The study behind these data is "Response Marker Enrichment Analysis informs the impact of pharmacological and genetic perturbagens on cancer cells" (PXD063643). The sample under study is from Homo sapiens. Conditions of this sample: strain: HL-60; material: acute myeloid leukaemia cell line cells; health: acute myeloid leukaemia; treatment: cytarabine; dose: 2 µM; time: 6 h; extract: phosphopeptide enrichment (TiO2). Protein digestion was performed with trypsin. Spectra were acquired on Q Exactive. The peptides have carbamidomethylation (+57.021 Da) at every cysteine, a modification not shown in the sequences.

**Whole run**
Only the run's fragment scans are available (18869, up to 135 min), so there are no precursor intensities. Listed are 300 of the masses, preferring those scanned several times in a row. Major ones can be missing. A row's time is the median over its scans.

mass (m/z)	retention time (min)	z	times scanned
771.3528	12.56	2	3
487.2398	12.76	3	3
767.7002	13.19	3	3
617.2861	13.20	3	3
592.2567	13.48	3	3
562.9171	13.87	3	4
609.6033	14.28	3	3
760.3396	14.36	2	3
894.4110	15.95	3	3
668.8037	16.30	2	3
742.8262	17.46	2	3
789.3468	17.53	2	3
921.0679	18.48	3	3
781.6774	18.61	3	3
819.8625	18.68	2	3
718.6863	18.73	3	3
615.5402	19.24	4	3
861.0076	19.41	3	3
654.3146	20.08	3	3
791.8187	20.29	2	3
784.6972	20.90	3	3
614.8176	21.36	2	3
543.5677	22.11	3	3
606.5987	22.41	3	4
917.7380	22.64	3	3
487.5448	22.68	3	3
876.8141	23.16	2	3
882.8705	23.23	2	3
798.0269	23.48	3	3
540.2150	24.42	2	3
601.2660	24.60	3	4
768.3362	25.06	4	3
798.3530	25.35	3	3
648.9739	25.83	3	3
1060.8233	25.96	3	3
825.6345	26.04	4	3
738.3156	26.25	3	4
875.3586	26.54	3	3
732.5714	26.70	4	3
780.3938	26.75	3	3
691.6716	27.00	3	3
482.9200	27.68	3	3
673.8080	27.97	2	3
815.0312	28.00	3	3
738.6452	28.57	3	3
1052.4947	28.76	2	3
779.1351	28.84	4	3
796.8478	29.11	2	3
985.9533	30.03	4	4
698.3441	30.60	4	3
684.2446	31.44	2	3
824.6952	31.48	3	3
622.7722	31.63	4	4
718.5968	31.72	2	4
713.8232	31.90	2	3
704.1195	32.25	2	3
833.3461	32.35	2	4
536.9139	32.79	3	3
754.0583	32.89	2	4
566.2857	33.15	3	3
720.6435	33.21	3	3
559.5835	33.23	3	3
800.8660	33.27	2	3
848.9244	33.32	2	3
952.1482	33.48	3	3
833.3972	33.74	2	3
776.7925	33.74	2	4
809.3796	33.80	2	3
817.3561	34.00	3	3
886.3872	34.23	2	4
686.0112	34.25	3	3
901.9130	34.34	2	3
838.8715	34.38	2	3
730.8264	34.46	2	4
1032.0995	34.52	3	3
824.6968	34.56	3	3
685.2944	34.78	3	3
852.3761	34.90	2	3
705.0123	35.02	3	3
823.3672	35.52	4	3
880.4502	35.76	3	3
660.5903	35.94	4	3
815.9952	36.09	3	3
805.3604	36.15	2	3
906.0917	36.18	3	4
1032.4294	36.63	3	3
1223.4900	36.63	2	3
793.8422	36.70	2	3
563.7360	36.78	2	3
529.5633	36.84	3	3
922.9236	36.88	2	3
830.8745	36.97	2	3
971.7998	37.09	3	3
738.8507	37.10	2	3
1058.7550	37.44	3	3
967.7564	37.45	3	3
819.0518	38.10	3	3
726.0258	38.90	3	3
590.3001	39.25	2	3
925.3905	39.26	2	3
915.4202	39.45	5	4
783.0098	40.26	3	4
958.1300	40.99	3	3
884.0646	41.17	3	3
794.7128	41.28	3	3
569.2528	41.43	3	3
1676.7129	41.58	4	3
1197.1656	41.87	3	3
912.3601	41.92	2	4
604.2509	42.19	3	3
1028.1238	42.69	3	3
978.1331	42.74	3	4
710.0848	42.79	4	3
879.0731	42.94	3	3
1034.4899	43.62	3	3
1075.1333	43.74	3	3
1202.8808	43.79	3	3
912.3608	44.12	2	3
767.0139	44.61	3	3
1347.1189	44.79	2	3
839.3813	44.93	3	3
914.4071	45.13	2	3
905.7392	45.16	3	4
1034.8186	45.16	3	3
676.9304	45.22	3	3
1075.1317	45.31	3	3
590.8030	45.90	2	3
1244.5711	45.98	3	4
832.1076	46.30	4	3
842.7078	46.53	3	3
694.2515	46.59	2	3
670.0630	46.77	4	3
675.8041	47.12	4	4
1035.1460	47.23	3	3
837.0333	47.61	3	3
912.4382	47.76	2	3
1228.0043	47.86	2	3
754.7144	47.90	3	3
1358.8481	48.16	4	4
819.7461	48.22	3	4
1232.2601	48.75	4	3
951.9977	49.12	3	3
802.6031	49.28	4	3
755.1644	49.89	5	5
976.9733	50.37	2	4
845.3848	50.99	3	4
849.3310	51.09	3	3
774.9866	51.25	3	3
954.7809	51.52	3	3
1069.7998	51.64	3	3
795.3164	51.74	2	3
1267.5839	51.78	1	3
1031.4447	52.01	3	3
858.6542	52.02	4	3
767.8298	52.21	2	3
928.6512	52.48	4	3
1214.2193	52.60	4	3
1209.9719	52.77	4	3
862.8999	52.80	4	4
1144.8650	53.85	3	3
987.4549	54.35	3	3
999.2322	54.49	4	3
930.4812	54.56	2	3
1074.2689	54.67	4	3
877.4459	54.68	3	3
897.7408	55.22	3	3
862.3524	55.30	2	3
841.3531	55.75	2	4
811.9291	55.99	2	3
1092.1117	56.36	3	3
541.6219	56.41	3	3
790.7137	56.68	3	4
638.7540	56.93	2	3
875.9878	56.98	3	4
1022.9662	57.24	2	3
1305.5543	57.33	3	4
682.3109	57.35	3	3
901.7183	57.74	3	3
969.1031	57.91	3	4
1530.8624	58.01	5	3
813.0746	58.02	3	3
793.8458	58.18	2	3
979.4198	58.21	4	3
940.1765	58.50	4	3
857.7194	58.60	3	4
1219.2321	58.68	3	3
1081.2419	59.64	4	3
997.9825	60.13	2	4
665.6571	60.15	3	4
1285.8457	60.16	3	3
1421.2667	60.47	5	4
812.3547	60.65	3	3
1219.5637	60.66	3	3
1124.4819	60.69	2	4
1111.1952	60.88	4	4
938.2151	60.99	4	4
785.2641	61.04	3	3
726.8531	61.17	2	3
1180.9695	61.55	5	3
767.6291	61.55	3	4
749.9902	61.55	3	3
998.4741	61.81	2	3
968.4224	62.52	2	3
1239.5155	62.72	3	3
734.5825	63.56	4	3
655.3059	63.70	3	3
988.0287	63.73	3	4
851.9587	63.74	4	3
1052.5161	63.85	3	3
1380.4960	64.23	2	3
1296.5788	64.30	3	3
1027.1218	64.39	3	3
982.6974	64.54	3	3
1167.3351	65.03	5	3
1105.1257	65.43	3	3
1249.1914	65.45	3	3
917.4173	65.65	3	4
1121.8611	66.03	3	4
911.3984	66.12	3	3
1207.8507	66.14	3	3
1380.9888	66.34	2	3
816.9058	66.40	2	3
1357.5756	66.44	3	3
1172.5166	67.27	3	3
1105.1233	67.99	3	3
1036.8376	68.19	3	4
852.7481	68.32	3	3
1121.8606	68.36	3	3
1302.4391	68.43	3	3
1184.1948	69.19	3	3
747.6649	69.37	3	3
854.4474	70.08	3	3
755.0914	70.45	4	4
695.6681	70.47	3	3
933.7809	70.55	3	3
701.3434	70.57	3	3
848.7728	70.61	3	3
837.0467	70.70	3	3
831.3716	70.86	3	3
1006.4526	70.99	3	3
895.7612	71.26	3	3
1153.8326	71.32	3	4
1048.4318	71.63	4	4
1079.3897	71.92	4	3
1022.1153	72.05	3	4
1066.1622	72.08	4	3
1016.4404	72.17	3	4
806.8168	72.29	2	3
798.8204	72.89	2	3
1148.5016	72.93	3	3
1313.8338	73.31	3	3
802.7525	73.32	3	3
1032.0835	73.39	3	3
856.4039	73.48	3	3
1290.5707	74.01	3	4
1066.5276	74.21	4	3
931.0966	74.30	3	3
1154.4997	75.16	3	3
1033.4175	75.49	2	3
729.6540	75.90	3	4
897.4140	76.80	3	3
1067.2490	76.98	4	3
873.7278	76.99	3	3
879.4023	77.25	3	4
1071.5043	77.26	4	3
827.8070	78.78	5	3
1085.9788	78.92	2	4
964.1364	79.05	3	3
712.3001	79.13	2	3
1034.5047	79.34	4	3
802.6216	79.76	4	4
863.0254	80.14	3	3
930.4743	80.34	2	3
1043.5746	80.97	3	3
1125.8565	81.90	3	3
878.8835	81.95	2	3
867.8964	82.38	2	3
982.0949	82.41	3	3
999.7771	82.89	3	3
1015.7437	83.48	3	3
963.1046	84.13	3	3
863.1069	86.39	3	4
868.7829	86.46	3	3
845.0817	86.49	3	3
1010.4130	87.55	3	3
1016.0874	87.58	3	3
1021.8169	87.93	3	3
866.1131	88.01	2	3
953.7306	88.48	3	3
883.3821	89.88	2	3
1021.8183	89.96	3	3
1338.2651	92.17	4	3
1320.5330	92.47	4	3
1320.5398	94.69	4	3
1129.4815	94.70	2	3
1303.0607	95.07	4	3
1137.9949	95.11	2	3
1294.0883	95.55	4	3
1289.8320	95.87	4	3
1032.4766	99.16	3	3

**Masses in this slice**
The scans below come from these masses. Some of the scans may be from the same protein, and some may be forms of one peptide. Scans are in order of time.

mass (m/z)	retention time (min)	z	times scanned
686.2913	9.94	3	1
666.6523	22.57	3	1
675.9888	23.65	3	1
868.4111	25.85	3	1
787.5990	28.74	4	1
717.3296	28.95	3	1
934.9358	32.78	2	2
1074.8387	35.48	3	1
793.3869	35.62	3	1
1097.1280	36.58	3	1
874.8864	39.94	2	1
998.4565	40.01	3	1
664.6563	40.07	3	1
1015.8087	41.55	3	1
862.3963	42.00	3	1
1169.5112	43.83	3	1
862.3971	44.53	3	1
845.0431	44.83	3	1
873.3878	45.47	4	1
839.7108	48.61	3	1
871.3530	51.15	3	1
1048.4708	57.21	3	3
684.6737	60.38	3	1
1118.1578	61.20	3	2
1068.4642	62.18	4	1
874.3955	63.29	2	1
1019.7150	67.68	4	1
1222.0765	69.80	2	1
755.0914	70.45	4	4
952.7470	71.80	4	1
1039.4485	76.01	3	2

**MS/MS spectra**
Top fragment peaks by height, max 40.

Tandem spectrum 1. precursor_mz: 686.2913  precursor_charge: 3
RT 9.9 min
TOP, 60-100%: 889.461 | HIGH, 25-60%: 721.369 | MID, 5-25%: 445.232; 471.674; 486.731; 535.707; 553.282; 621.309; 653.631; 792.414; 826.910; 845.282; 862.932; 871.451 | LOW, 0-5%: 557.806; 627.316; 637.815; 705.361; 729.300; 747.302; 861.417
Top hit: HASSS[Phospho]PES[Phospho]PKPAPAPGSHR
Reliability: 0.55
Alternatives: HAS[Phospho]SSPES[Phospho]PKPAPAPGSHR (confidence 0.15); HASS[Phospho]SPES[Phospho]PKPAPAPGSHR (confidence 0.15); another sequence or form (confidence 0.15)
The doubt is over which residue is modified.
Source protein: Serine/arginine repetitive matrix protein 2 (SRRM2, Q9UQ35)
Peak labels for the leading candidate: 445.23: y9 2+; 471.67: b9-H3PO4 2+; 553.28: y5; 557.81: y11 2+; 653.63: precursor-H3PO4 3+; 705.36: y14-H3PO4 2+; 721.37: y7; 792.41: y8; 845.28: b8-H3PO4; 871.45: y9-H2O; 889.46: y9

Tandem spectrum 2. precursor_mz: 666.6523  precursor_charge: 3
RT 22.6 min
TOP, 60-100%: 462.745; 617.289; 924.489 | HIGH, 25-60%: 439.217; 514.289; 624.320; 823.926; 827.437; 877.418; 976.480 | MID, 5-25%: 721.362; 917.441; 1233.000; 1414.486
Top hit: SS[Phospho]PSARPPDVPGQQPQAAK
Reliability: 0.60
Alternatives: S[Phospho]SPSARPPDVPGQQPQAAK (confidence 0.25)
The doubt is over which residue is modified.
Source protein: E3 ubiquitin-protein ligase ZFP91 (ZFP91, Q96JP5)
Peak labels for the leading candidate: 439.22: b9-H3PO4 2+; 462.75: y9 2+; 514.29: y5; 823.93: y16 2+; 827.44: y8; 877.42: b9-H3PO4; 924.49: y9; 976.48: b10-H3PO4

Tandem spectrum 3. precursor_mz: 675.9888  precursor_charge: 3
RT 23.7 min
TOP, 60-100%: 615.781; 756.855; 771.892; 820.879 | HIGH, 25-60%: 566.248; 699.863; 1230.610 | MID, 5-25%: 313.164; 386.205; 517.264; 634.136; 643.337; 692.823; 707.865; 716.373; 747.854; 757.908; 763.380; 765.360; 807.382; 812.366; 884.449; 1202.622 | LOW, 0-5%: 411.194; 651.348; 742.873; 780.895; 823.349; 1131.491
Top hit: RSS[Phospho]PSARPPDVPGQQPQAA
Reliability: 0.65
Alternatives: RS[Phospho]SPSARPPDVPGQQPQAA (confidence 0.15); RSSPS[Phospho]ARPPDVPGQQPQAA (confidence 0.05)
The doubt is over which residue is modified.
Source protein: E3 ubiquitin-protein ligase ZFP91 (ZFP91, Q96JP5)
Peak labels for the leading candidate: 313.16: b3-H3PO4; 386.21: y4; 517.26: b10-H3PO4 2+; 566.25: b10 2+; 615.78: b11 2+; 643.34: precursor-H3PO4 3+; 692.82: b13 2+; 707.87: b14-H3PO4 2+; 716.37: y14 2+; 747.85: b14-H2O 2+; 756.86: b14 2+; 771.89: b15-H3PO4 2+; 812.37: b15-NH3 2+; 820.88: b15 2+; 884.45: b17-H3PO4 2+; 1131.49: b10

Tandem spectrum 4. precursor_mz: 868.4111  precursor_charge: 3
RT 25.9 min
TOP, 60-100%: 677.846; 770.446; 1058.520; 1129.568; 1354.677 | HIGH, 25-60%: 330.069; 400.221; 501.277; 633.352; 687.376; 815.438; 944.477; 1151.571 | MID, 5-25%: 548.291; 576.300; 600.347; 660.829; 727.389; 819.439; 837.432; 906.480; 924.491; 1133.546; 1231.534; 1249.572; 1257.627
Top hit: SGT[Phospho]PPRQGSITSPQANEQSVTPQR
Reliability: 0.55
Alternatives: SGTPPRQGS[Phospho]ITSPQANEQSVTPQR (confidence 0.15); S[Phospho]GTPPRQGSITSPQANEQSVTPQR (confidence 0.10); another sequence or form (confidence 0.20)
The doubt is over which residue is modified.
Source protein: Serine/arginine repetitive matrix protein 2 (SRRM2, Q9UQ35)
Peak labels for the leading candidate: 501.28: y4; 576.30: b12-H3PO4 2+; 600.35: y5; 677.85: y12 2+; 687.38: y6; 815.44: y7; 944.48: y8; 1058.52: y9; 1129.57: y10; 1151.57: b12-H3PO4; 1231.53: b12-H2O; 1249.57: b12; 1257.63: y11; 1354.68: y12

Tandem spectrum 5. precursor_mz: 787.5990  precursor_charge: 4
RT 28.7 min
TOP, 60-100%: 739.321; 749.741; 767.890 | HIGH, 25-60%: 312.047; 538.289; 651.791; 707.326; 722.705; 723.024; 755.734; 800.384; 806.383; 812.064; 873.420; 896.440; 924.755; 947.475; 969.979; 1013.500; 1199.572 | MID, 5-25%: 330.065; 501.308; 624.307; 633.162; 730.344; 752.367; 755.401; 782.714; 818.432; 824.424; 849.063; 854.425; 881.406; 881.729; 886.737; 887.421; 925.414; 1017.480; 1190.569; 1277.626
Top hit: ASTNNES[Phospho]SNHSFGSLGSLSDKESETPEKK
Reliability: 0.25
Alternatives: AS[Phospho]TNNESSNHSFGSLGSLSDKESETPEKK (confidence 0.25); ASTNNESS[Phospho]NHSFGSLGSLSDKESETPEKK (confidence 0.20); AST[Phospho]NNESSNHSFGSLGSLSDKESETPEKK (confidence 0.15)
The doubt is over which residue is modified.
Source protein: Serine/threonine-protein kinase tousled-like 1 (TLK1, Q9UKI8)
Peak labels for the leading candidate: 501.31: y4; 538.29: y9 2+; 767.89: y14 2+; 818.43: y7; 824.42: y15 2+; 896.44: y17 2+; 925.41: y25 3+; 947.48: y8; 969.98: y18 2+; 1013.50: y19 2+; 1190.57: y10; 1277.63: y11

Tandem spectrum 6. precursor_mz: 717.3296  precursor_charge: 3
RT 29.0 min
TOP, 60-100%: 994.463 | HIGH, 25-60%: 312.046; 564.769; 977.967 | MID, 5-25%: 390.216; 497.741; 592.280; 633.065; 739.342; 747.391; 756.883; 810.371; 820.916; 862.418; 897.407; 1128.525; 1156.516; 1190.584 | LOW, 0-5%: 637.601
Top hit: PAQDQPRS[Phospho]PVPSAFSDQSR
Reliability: 0.99
Source protein: Serine/arginine repetitive matrix protein 2 (SRRM2, Q9UQ35)
Peak labels: 390.22: y3; 497.74: y9 2+; 592.28: y5; 739.34: y6; 756.88: y14-H3PO4 2+; 810.37: y7; 820.92: y15-H3PO4 2+; 862.42: b8-H3PO4; 897.41: y8; 977.97: y18-H3PO4 2+; 994.46: y9; 1128.53: a10; 1156.52: b10; 1190.58: y11

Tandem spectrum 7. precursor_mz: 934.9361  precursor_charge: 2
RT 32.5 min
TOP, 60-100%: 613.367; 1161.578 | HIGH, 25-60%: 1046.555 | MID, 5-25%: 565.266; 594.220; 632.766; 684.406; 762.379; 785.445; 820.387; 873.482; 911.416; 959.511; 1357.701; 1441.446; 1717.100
Top hit: SAAPST[Phospho]LDSSSTAPAQLGK
Reliability: 0.50
Alternatives: SAAPS[Phospho]TLDSSSTAPAQLGK (confidence 0.35)
The doubt is over which residue is modified.
Source protein: Signal recognition particle receptor subunit beta (SRPRB, Q9Y5M8)
Peak labels for the leading candidate: 594.22: internal PST[Phospho]LD; 613.37: y6; 684.41: y7; 785.45: y8; 820.39: y16 2+; 959.51: y10; 1046.56: y11; 1161.58: y12; 1357.70: y14-H3PO4

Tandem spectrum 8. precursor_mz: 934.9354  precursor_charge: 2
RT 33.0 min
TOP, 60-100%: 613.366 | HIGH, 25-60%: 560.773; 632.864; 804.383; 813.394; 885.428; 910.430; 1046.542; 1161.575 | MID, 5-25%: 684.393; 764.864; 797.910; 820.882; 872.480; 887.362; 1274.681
Top hit: SAAPS[Phospho]TLDSSSTAPAQLGK
Reliability: 0.45
Alternatives: S[Phospho]AAPSTLDSSSTAPAQLGK (confidence 0.30); SAAPST[Phospho]LDSSSTAPAQLGK (confidence 0.10)
The doubt is over which residue is modified.
Source protein: Signal recognition particle receptor subunit beta (SRPRB, Q9Y5M8)
Peak labels for the leading candidate: 613.37: y6; 684.39: y7; 872.48: y9; 1046.54: y11; 1161.58: y12

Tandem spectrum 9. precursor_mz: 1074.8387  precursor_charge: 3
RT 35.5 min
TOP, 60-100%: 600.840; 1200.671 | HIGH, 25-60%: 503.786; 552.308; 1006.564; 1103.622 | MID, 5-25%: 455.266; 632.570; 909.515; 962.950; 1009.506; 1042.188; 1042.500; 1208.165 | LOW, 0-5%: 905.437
Top hit: none found

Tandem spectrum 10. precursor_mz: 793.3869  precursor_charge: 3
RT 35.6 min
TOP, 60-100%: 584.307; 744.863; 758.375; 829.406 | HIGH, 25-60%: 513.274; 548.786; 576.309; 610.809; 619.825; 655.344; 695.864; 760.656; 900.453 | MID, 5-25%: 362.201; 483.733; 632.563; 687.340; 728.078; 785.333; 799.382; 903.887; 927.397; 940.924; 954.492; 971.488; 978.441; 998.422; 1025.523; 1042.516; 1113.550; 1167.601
Top hit: DKLAQQQAAAAAAAAAAAS[Phospho]QQGSAK
Reliability: 0.85
Alternatives: another sequence or form (confidence 0.15)
Source protein: F-box-like/WD repeat-containing protein TBL1XR1 (TBL1XR1, Q9BZK7)
Peak labels: 362.20: y4; 513.27: b10 2+; 548.79: b11 2+; 584.31: b12 2+; 610.81: b13-H2O 2+; 619.83: b13 2+; 655.34: b14 2+; 687.34: y7-H3PO4; 758.38: y8-H3PO4; 829.41: y9-H3PO4; 900.45: y10-H3PO4; 927.40: y9; 954.49: b9; 971.49: y11-H3PO4; 998.42: y10; 1025.52: b10; 1042.52: y12-H3PO4; 1113.55: y13-H3PO4; 1167.60: b12

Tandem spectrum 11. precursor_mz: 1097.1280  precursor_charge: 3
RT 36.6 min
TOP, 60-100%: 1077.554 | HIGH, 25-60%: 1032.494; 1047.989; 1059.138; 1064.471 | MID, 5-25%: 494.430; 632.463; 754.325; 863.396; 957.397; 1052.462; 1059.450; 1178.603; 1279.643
Top hit: WTEGQSNHSTGYES[Phospho]DNHTTPILCGAQYR
Reliability: 0.10
Alternatives: WTEGQSNHS[Phospho]TGYESDNHTTPILCGAQYR (confidence 0.10); WTEGQS[Phospho]NHSTGYESDNHTTPILCGAQYR (confidence 0.10); WTEGQSNHSTGY[Phospho]ESDNHTTPILCGAQYR (confidence 0.10); another sequence or form (confidence 0.60)
The doubt is over which residue is modified.
Source protein: Wilms tumor protein (WT1, P19544), if the peptide is right
Peak labels for the leading candidate: 754.33: y6; 1064.47: precursor-H3PO4 3+; 1077.55: y9; 1178.60: y10; 1279.64: y11

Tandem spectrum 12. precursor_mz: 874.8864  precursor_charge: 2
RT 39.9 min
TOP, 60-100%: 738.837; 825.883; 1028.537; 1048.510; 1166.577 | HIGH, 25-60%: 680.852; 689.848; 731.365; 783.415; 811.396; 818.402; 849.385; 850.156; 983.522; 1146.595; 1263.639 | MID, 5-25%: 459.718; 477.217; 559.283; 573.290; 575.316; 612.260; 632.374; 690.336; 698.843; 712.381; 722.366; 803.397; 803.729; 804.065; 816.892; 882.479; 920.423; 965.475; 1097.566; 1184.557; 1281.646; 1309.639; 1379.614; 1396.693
Top hit: GS[Phospho]QSYYTVAHAISER
Reliability: 0.75
Alternatives: GSQS[Phospho]YYTVAHAISER (confidence 0.25)
The doubt is over which residue is modified.
Source protein: SWI/SNF-related matrix-associated actin-dependent regulator of chromatin subfamily A member 2 (SMARCA2, P51531)
Peak labels for the leading candidate: 575.32: y5; 689.85: y12-H2O 2+; 690.34: y12-NH3 2+; 698.84: y12 2+; 712.38: y6; 738.84: b14-H3PO4 2+; 783.42: y7; 825.88: precursor-H3PO4 2+; 882.48: y8; 983.52: y9; 1146.60: y10; 1309.64: y11; 1396.69: y12

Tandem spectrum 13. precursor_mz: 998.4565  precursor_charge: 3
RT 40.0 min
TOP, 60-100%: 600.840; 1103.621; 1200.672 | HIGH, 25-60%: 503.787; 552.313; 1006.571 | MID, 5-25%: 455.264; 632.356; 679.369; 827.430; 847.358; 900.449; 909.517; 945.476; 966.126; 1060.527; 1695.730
Top hit: S[Phospho]KGS[Phospho]LEITESQSADAEPPPPPKPDLSR
Reliability: 0.10
Alternatives: S[Phospho]KGSLEITESQS[Phospho]ADAEPPPPPKPDLSR (confidence 0.10); S[Phospho]KGSLEITES[Phospho]QSADAEPPPPPKPDLSR (confidence 0.10); SKGSLEITES[Phospho]QS[Phospho]ADAEPPPPPKPDLSR (confidence 0.05); another sequence or form (confidence 0.65)
The doubt is over which residue is modified.
Source protein: Palmitoyltransferase ZDHHC5 (ZDHHC5, Q9C0B5), if the peptide is right
Peak labels for the leading candidate: 455.26: y8 2+; 503.79: y9 2+; 552.31: y10 2+; 600.84: y11 2+; 909.52: y8; 1006.57: y9; 1103.62: y10; 1200.67: y11

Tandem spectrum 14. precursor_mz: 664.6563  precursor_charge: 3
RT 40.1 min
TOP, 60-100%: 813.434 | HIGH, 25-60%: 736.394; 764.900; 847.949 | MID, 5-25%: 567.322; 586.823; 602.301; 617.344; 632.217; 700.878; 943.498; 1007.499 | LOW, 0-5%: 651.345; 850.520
Top hit: AQS[Phospho]PGAVEEILDRENKR
Reliability: 0.90
Source protein: BET1-like protein (BET1L, Q9NYM9)
Peak labels: 586.82: y9 2+; 651.35: y10 2+; 700.88: y11 2+; 736.39: y12 2+; 764.90: y13 2+; 813.43: y14 2+; 847.95: y15-H3PO4 2+

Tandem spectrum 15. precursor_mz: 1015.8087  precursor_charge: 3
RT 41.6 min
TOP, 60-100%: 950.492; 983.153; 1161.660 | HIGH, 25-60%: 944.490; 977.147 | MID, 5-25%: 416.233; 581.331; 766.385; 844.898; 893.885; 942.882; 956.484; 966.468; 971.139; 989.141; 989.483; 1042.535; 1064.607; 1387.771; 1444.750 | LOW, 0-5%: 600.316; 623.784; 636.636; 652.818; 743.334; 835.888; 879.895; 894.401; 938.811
Top hit: SATRPSPS[Phospho]PERS[Phospho]STGPEPPAPTPLLAER
Reliability: 0.35
Alternatives: SATRPSPS[Phospho]PERSS[Phospho]TGPEPPAPTPLLAER (confidence 0.30); SATRPSPS[Phospho]PERSST[Phospho]GPEPPAPTPLLAER (confidence 0.15); another sequence or form (confidence 0.20)
The doubt is over which residue is modified.
Source protein: Serine/arginine repetitive matrix protein 2 (SRRM2, Q9UQ35), if the peptide is right
Peak labels for the leading candidate: 416.23: b4; 581.33: y11 2+; 600.32: b6; 623.78: b11 2+; 766.39: b8-H3PO4; 893.89: b17-H3PO4 2+; 942.88: b17 2+; 983.15: precursor-H3PO4 3+; 1042.54: y20-H3PO4 2+; 1064.61: y10; 1161.66: y11; 1387.77: y13

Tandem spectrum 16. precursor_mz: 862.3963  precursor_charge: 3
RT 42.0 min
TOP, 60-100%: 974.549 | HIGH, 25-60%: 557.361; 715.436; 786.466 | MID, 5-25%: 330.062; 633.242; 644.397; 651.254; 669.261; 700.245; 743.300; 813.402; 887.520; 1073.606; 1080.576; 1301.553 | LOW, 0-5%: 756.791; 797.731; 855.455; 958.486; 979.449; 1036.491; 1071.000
Top hit: SSSSSS[Phospho]QPEHSAM[Oxidation]LVSTAASPSLIK
Reliability: 0.20
Alternatives: SSSSSSQPEHS[Phospho]AM[Oxidation]LVSTAASPSLIK (confidence 0.15); SSSSS[Phospho]SQPEHSAM[Oxidation]LVSTAASPSLIK (confidence 0.10); SSSS[Phospho]SSQPEHSAM[Oxidation]LVSTAASPSLIK (confidence 0.10); another sequence or form (confidence 0.45)
The doubt is over which residue is modified.
Source protein: Lamina-associated polypeptide 2, isoform alpha (TMPO, P42166), if the peptide is right
Peak labels for the leading candidate: 557.36: y5; 633.24: b7-H3PO4; 644.40: y6; 651.25: b13-H3PO4 2+; 669.26: internal PEHSAM[Oxidation]; 700.25: b13 2+; 715.44: y7; 756.79: b14 2+; 786.47: y8; 887.52: y9; 974.55: y10; 1073.61: y11

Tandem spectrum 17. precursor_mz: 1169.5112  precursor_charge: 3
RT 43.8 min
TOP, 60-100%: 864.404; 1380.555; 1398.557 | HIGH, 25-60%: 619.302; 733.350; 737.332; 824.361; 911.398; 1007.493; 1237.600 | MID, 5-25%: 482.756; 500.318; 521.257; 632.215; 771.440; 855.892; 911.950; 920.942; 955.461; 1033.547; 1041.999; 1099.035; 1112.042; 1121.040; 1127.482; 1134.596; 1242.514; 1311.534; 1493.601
Top hit: VAPGQRPAQGATGTDLDFDLSS[Phospho]DSESSSESEGTK
Reliability: 0.60
Alternatives: VAPGQRPAQGATGTDLDFDLS[Phospho]SDSESSSESEGTK (confidence 0.20); another sequence or form (confidence 0.20)
The doubt is over which residue is modified.
Source protein: RNA polymerase II subunit A C-terminal domain phosphatase (CTDP1, Q9Y5B0), if the peptide is right
Peak labels for the leading candidate: 521.26: y5; 737.33: y7; 824.36: y8; 911.40: y9; 1033.55: b11; 1127.48: y11; 1134.60: b12; 1242.51: y12; 1311.53: y13-H3PO4; 1398.56: y14-H3PO4

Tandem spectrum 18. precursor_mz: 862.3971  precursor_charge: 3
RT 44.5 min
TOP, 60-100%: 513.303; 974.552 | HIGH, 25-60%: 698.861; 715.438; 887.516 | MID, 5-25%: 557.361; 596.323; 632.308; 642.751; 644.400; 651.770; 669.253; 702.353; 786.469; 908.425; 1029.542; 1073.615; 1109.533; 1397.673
Top hit: SSSSSSQPEHS[Phospho]AM[Oxidation]LVSTAASPSLIK
Reliability: 0.15
Alternatives: SSSSSS[Phospho]QPEHSAM[Oxidation]LVSTAASPSLIK (confidence 0.15); S[Phospho]SSSSSQPEHSAM[Oxidation]LVSTAASPSLIK (confidence 0.15); SSSSS[Phospho]SQPEHSAM[Oxidation]LVSTAASPSLIK (confidence 0.10); another sequence or form (confidence 0.45)
The doubt is over which residue is modified.
Source protein: Lamina-associated polypeptide 2, isoform alpha (TMPO, P42166), if the peptide is right
Peak labels for the leading candidate: 557.36: y5; 644.40: y6; 715.44: y7; 786.47: y8; 887.52: y9; 974.55: y10; 1073.62: y11

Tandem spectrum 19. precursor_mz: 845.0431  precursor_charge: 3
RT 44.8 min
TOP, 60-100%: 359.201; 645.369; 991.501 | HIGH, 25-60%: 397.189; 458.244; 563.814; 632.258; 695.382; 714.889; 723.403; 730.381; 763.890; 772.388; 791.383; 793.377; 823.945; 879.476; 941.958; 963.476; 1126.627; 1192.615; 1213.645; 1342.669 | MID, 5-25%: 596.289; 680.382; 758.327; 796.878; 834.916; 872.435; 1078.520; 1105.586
Top hit: AGM[Oxidation]SSNQSISS[Phospho]PVLDAVPRT[Phospho]PSR
Reliability: 0.60
Alternatives: AGM[Oxidation]SSNQSIS[Phospho]SPVLDAVPRT[Phospho]PSR (confidence 0.20); another sequence or form (confidence 0.20)
The doubt is over which residue is modified.
Source protein: Serine/arginine repetitive matrix protein 2 (SRRM2, Q9UQ35), if the peptide is right
Peak labels for the leading candidate: 359.20: y3; 397.19: y6 2+; 596.29: y10 2+; 645.37: y12-H3PO4 2+; 695.38: y6-H3PO4; 772.39: y14-H3PO4 2+; 793.38: y6; 872.44: y16-H3PO4 2+; 963.48: y8; 1078.52: y9

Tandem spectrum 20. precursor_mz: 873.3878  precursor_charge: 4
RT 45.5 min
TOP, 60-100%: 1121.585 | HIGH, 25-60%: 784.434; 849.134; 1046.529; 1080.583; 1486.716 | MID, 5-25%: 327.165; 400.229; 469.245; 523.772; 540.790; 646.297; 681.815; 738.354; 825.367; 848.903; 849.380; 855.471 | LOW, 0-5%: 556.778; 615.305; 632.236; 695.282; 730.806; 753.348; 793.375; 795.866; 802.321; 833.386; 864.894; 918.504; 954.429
Top hit: [Acetyl]-AAAAAAGSGT[Phospho]PREEEGPAGEAAAS[Phospho]QPQAPTSVPGAR
Reliability: 0.30
Alternatives: [Acetyl]-AAAAAAGS[Phospho]GTPREEEGPAGEAAAS[Phospho]QPQAPTSVPGAR (confidence 0.15); [Acetyl]-AAAAAAGS[Phospho]GT[Phospho]PREEEGPAGEAAASQPQAPTSVPGAR (confidence 0.10); another sequence or form (confidence 0.45)
The doubt is over which residue is modified.
Source protein: DNA polymerase epsilon subunit 4 (POLE4, Q9NR33), if the peptide is right
Peak labels for the leading candidate: 327.17: b4; 400.23: y4; 469.25: b6; 540.79: y11 2+; 753.35: b10-H3PO4; 784.43: y8; 848.90: precursor-H3PO4 4+; 855.47: y9; 1080.58: y11

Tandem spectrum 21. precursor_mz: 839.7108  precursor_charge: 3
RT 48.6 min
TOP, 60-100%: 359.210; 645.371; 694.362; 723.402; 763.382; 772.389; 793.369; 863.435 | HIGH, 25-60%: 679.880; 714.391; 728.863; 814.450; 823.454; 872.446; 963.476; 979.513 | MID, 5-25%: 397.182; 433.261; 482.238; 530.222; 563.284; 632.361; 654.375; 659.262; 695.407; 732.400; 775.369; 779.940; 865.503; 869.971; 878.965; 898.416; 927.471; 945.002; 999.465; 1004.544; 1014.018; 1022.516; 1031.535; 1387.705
Top hit: AGMSSNQSISS[Phospho]PVLDAVPRT[Phospho]PSR
Reliability: 0.70
Alternatives: AGMSSNQSISS[Phospho]PVLDAVPRTPS[Phospho]R (confidence 0.15); another sequence or form (confidence 0.15)
The doubt is over which residue is modified.
Source protein: Serine/arginine repetitive matrix protein 2 (SRRM2, Q9UQ35)
Peak labels for the leading candidate: 359.21: y3; 397.18: y6 2+; 433.26: y8-H3PO4 2+; 482.24: y8 2+; 645.37: y12-H3PO4 2+; 694.36: y12 2+; 695.41: y6-H3PO4; 728.86: y13-H3PO4 2+; 772.39: y14-H3PO4 2+; 775.37: y6-H2O; 793.37: y6; 865.50: y8-H3PO4; 872.45: y16-H3PO4 2+; 963.48: y8; 1387.71: y12

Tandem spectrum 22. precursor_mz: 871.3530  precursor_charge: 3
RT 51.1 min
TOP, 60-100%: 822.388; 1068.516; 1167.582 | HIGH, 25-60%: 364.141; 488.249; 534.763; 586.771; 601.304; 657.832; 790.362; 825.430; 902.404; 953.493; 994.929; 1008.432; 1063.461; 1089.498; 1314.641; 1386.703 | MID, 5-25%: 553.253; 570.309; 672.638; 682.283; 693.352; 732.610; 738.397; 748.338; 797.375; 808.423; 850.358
Top hit: SFEYS[Phospho]DCEEAFVDQSHLQANR
Reliability: 0.50
Alternatives: S[Phospho]FEYSDCEEAFVDQSHLQANR (confidence 0.30); SFEY[Phospho]SDCEEAFVDQSHLQANR (confidence 0.20)
The doubt is over which residue is modified.
Source protein: Zinc finger protein 121 (ZNF121, P58317)
Peak labels for the leading candidate: 488.25: y4; 534.76: y9 2+; 657.83: y11 2+; 693.35: y12 2+; 738.40: y6; 822.39: y14 2+; 825.43: y7; 902.40: y15 2+; 953.49: y8; 1068.52: y9; 1167.58: y10; 1314.64: y11

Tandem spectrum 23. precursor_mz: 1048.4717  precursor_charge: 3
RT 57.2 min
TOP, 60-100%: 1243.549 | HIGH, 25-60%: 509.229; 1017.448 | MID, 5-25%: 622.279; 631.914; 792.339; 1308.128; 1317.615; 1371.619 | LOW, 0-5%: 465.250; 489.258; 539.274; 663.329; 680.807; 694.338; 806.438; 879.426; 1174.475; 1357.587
Top hit: DIWPPAQAPTS[Phospho]SQELAGAPEPQGSCAQGGR
Reliability: 0.25
Alternatives: DIWPPAQAPTSS[Phospho]QELAGAPEPQGSCAQGGR (confidence 0.20); DIWPPAQAPT[Phospho]SSQELAGAPEPQGSCAQGGR (confidence 0.15); another sequence or form (confidence 0.40)
The doubt is over which residue is modified.
Source protein: RNA polymerase II subunit A C-terminal domain phosphatase (CTDP1, Q9Y5B0), if the peptide is right
Peak labels for the leading candidate: 509.23: y10 2+; 622.28: y12 2+; 792.34: y8; 879.43: b8; 1017.45: y10; 1243.55: y12; 1371.62: y14

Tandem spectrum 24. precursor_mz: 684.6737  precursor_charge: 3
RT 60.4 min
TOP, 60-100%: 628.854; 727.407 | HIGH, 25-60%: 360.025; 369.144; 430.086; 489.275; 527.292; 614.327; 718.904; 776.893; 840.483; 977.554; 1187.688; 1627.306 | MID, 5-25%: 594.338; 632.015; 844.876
Top hit: EAGELPTS[Phospho]PLHLLSPGTPR
Reliability: 0.90
Source protein: Lethal(3)malignant brain tumor-like protein 2 (L3MBTL2, Q969R5)
Peak labels: 369.14: b4-H2O; 489.28: y9 2+; 527.29: y5; 594.34: y11 2+; 614.33: y6; 628.85: y12-H3PO4 2+; 727.41: y7; 776.89: y14 2+; 840.48: y8; 977.55: y9; 1187.69: y11

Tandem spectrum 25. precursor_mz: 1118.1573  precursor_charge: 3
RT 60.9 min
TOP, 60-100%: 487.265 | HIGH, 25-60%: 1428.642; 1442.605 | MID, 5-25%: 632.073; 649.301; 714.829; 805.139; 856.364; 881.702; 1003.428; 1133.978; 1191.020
Top hit: TVAIS[Phospho]DAAQLPHDYCTTPGGTLFSTT[Phospho]PGGTR
Reliability: 0.05
Alternatives: T[Phospho]VAISDAAQLPHDYCTTPGGTLFSTT[Phospho]PGGTR (confidence 0.05); TVAISDAAQLPHDYCTT[Phospho]PGGTLFSTT[Phospho]PGGTR (confidence 0.05); T[Phospho]VAISDAAQLPHDYCTTPGGTLFS[Phospho]TTPGGTR (confidence 0.05); another sequence or form (confidence 0.80)
The doubt is over which residue is modified.
Source protein: Eukaryotic translation initiation factor 4E-binding protein 2 (EIF4EBP2, Q13542), if the peptide is right
Peak labels for the leading candidate: 487.27: y5; 714.83: y14 2+; 856.36: y8; 1003.43: y9; 1428.64: y14

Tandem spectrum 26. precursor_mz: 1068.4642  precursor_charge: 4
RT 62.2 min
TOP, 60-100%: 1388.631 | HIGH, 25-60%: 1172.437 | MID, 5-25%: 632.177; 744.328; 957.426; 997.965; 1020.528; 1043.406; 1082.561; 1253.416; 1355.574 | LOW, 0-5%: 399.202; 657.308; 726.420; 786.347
Top hit: RPTLAWLEDSSSCSDIPKLEGDSDDLLEDS[Phospho]DSEEHSR
Reliability: 0.30
Alternatives: RPTLAWLEDSS[Phospho]SCSDIPKLEGDSDDLLEDSDSEEHSR (confidence 0.05); RPTLAWLEDSSSCSDIPKLEGDS[Phospho]DDLLEDSDSEEHSR (confidence 0.05); another sequence or form (confidence 0.60)
The doubt is over which residue is modified.
Source protein: Dual E2 ubiquitin-conjugating enzyme/E3 ubiquitin-protein ligase BIRC6 (BIRC6, Q9NR09), if the peptide is right
Peak labels for the leading candidate: 399.20: y3; 657.31: y5; 744.33: y6; 1043.41: y9-H3PO4; 1082.56: b9; 1172.44: y10-H3PO4; 1253.42: y10-NH3

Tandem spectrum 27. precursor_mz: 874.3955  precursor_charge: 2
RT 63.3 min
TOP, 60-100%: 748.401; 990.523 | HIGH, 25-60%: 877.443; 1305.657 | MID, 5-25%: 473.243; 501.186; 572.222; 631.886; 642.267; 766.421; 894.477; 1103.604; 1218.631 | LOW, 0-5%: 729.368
Top hit: SS[Phospho]STSDILEPFTVER
Reliability: 0.30
Alternatives: SSS[Phospho]TSDILEPFTVER (confidence 0.25); S[Phospho]SSTSDILEPFTVER (confidence 0.25); SSST[Phospho]SDILEPFTVER (confidence 0.10)
The doubt is over which residue is modified.
Source protein: Ral GTPase-activating protein subunit alpha-1 (RALGAPA1, Q6GYQ0)
Peak labels for the leading candidate: 748.40: y6; 877.44: y7; 990.52: y8; 1103.60: y9; 1218.63: y10; 1305.66: y11

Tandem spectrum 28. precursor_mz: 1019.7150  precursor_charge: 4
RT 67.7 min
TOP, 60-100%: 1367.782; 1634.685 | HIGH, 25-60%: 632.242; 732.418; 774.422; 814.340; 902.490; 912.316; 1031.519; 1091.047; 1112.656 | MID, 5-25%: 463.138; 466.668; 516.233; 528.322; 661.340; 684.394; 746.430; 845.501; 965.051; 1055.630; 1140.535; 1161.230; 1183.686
Top hit: RTFQQIQEEEDDDYPGSYS[Phospho]PQDPSAGPLLTEELIK
Reliability: 0.65
Alternatives: RTFQQIQEEEDDDYPGS[Phospho]YSPQDPSAGPLLTEELIK (confidence 0.15); another sequence or form (confidence 0.20)
The doubt is over which residue is modified.
Source protein: Regulation of nuclear pre-mRNA domain-containing protein 1B (RPRD1B, Q9NQG5)
Peak labels for the leading candidate: 528.32: y9 2+; 661.34: b5; 684.39: y13 2+; 732.42: y6; 746.43: a6; 774.42: b6; 845.50: y7; 902.49: b7; 1031.52: b8; 1055.63: y9; 1091.05: y21-H3PO4 2+; 1112.66: y10; 1183.69: y11; 1367.78: y13; 1634.69: b13

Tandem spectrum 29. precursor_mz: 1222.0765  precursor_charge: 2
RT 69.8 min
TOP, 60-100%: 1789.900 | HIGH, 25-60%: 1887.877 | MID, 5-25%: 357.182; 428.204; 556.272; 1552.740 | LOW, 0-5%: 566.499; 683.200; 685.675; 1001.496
Top hit: LNEAQPSTIATSMRDS[Phospho]LIDSLT
Reliability: 0.10
Alternatives: LNEAQPSTIATS[Phospho]MRDSLIDSLT (confidence 0.10); LNEAQPSTIATSMRDSLIDS[Phospho]LT (confidence 0.10); LNEAQPSTIATSMRDSLIDSLT[Phospho] (confidence 0.05); another sequence or form (confidence 0.65)
The doubt is over which residue is modified.
Source protein: Eukaryotic translation initiation factor 6 (EIF6, P56537), if the peptide is right
Peak labels for the leading candidate: 357.18: b3; 556.27: b5; 1789.90: y17-H3PO4; 1887.88: y17

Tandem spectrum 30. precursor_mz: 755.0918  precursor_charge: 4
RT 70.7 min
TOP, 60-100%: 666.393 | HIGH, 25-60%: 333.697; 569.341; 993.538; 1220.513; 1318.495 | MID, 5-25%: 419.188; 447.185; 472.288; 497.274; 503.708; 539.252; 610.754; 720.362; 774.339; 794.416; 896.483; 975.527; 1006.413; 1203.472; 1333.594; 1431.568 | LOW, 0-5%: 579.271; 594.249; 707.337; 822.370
Top hit: KTSFDQDS[Phospho]DVDIFPSDFPTEPPSLPR
Reliability: 0.95
Source protein: DNA topoisomerase 2-beta (TOP2B, Q02880)
Peak labels: 333.70: y6 2+; 447.19: internal FPSD; 472.29: y4; 497.27: y9 2+; 503.71: b9-H3PO4 2+; 569.34: y5; 579.27: b5; 610.75: b11-H3PO4 2+; 666.39: y6; 707.34: b6; 720.36: y13 2+; 822.37: b7; 896.48: y8; 975.53: y9-H2O; 993.54: y9; 1006.41: b9-H3PO4; 1203.47: b10; 1220.51: b11-H3PO4; 1318.50: b11; 1333.59: b12-H3PO4; 1431.57: b12

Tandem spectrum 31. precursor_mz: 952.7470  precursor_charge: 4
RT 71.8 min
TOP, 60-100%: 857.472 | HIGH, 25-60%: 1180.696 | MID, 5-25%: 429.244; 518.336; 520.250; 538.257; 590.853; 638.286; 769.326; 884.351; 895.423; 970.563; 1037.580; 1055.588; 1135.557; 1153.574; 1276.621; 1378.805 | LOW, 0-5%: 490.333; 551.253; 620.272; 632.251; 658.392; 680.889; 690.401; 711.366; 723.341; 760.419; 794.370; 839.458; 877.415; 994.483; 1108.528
Top hit: AS[Phospho]PATQPPPLLPPSATGPDATVGGPAPTPLLPPSATASVK picked at isotope +1
Reliability: 0.25
Alternatives: NFQIIQLIIPQERDCHDVY[Phospho]IS[Phospho]LIRLARPVK (confidence 0.20); another sequence or form (confidence 0.55)
Another sequence also explains some of the peaks.
Source protein: KH domain-containing, RNA-binding, signal transduction-associated protein 1 (KHDRBS1, Q07666), if the peptide is right
Peak labels for the leading candidate: 429.24: y9 2+; 518.34: internal PPPLL; 538.26: b6-H3PO4; 590.85: y12 2+; 680.89: y14-H2O 2+; 760.42: y8; 839.46: y9-H2O; 857.47: y9; 970.56: y10; 1055.59: b11-H3PO4; 1135.56: b11-H2O; 1153.57: b11; 1180.70: y12; 1378.81: y14

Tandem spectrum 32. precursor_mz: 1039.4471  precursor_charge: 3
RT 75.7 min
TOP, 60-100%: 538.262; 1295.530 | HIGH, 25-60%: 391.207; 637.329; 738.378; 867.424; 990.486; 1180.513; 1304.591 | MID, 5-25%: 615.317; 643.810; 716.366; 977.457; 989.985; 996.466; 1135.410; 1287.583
Top hit: YGLLANTEDPTEM[Oxidation]ASLDS[Phospho]DEETVFESR picked at isotope +1
Reliability: 0.90
Source protein: Protein FAM174C (FAM174C, Q9BVV8)
Peak labels: 538.26: y4; 615.32: b6-NH3; 637.33: y5; 716.37: b7-NH3; 738.38: y6; 867.42: y7; 977.46: b9; 996.47: y8; 1180.51: y10-H3PO4; 1287.58: b12-NH3; 1295.53: y11-H3PO4; 1304.59: b12

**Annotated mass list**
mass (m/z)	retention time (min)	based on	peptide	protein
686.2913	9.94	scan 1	HASSS[Phospho]PES[Phospho]PKPAPAPGSHR (site uncertain)	SRRM2
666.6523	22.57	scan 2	SS[Phospho]PSARPPDVPGQQPQAAK (site uncertain)	ZFP91
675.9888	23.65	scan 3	RSS[Phospho]PSARPPDVPGQQPQAA (site uncertain)	ZFP91
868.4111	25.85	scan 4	SGT[Phospho]PPRQGSITSPQANEQSVTPQR (site uncertain)	SRRM2
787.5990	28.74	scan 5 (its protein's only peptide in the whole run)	ASTNNES[Phospho]SNHSFGSLGSLSDKESETPEKK (site uncertain)	TLK1 (rests on one peptide)
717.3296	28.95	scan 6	PAQDQPRS[Phospho]PVPSAFSDQSR	SRRM2
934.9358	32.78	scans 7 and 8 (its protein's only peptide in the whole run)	SAAPST[Phospho]LDSSSTAPAQLGK (site uncertain)	SRPRB (rests on one peptide)
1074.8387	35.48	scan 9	unassigned	-
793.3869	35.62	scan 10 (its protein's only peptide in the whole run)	DKLAQQQAAAAAAAAAAAS[Phospho]QQGSAK	TBL1XR1 (rests on one peptide)
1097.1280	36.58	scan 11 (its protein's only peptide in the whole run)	WTEGQSNHSTGYES[Phospho]DNHTTPILCGAQYR (only a guess)	WT1, if the peptide is right (rests on one peptide)
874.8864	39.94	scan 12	GS[Phospho]QSYYTVAHAISER (site uncertain)	SMARCA2
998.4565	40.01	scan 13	S[Phospho]KGS[Phospho]LEITESQSADAEPPPPPKPDLSR (only a guess)	ZDHHC5, if the peptide is right
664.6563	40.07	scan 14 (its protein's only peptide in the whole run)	AQS[Phospho]PGAVEEILDRENKR	BET1L (rests on one peptide)
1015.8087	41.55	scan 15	SATRPSPS[Phospho]PERS[Phospho]STGPEPPAPTPLLAER (only a guess)	SRRM2, if the peptide is right
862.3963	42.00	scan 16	SSSSSS[Phospho]QPEHSAM[Oxidation]LVSTAASPSLIK (only a guess)	TMPO, if the peptide is right
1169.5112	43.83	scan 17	VAPGQRPAQGATGTDLDFDLSS[Phospho]DSESSSESEGTK (uncertain)	CTDP1, if the peptide is right
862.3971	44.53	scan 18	SSSSSSQPEHS[Phospho]AM[Oxidation]LVSTAASPSLIK (only a guess)	TMPO, if the peptide is right
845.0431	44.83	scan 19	AGM[Oxidation]SSNQSISS[Phospho]PVLDAVPRT[Phospho]PSR (uncertain)	SRRM2, if the peptide is right
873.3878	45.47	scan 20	[Acetyl]-AAAAAAGSGT[Phospho]PREEEGPAGEAAAS[Phospho]QPQAPTSVPGAR (only a guess)	POLE4, if the peptide is right
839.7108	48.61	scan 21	AGMSSNQSISS[Phospho]PVLDAVPRT[Phospho]PSR (site uncertain)	SRRM2
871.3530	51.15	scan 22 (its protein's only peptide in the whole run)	SFEYS[Phospho]DCEEAFVDQSHLQANR (site uncertain)	ZNF121 (rests on one peptide)
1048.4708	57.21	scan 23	DIWPPAQAPTS[Phospho]SQELAGAPEPQGSCAQGGR (only a guess)	CTDP1, if the peptide is right
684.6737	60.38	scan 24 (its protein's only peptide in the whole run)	EAGELPTS[Phospho]PLHLLSPGTPR	L3MBTL2 (rests on one peptide)
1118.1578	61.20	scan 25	TVAIS[Phospho]DAAQLPHDYCTTPGGTLFSTT[Phospho]PGGTR (only a guess)	EIF4EBP2, if the peptide is right
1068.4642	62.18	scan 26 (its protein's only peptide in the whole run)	RPTLAWLEDSSSCSDIPKLEGDSDDLLEDS[Phospho]DSEEHSR (only a guess)	BIRC6, if the peptide is right (rests on one peptide)
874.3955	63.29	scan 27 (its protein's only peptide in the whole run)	SS[Phospho]STSDILEPFTVER (site uncertain)	RALGAPA1 (rests on one peptide)
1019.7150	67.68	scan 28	RTFQQIQEEEDDDYPGSYS[Phospho]PQDPSAGPLLTEELIK (site uncertain)	RPRD1B
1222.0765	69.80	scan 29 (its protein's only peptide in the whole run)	LNEAQPSTIATSMRDS[Phospho]LIDSLT (only a guess)	EIF6, if the peptide is right (rests on one peptide)
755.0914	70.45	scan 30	KTSFDQDS[Phospho]DVDIFPSDFPTEPPSLPR	TOP2B
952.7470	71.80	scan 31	AS[Phospho]PATQPPPLLPPSATGPDATVGGPAPTPLLPPSATASVK picked at isotope +1 (only a guess)	KHDRBS1, if the peptide is right
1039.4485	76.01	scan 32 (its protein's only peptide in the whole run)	YGLLANTEDPTEM[Oxidation]ASLDS[Phospho]DEETVFESR picked at isotope +1	FAM174C (rests on one peptide)

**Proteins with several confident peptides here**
- Scans 1, 4, 6 and 21: 4 peptides of Serine/arginine repetitive matrix protein 2 (SRRM2, Q9UQ35). These scans cover residues 433-451, 846-869, 1394-1416 and 2442-2460 of its 2752 residues. Scans 15 and 19 may belong here too.
- Scans 2 and 3: 2 peptides of E3 ubiquitin-protein ligase ZFP91 (ZFP91, Q96JP5). These scans cover residues 81-100 of its 570 residues.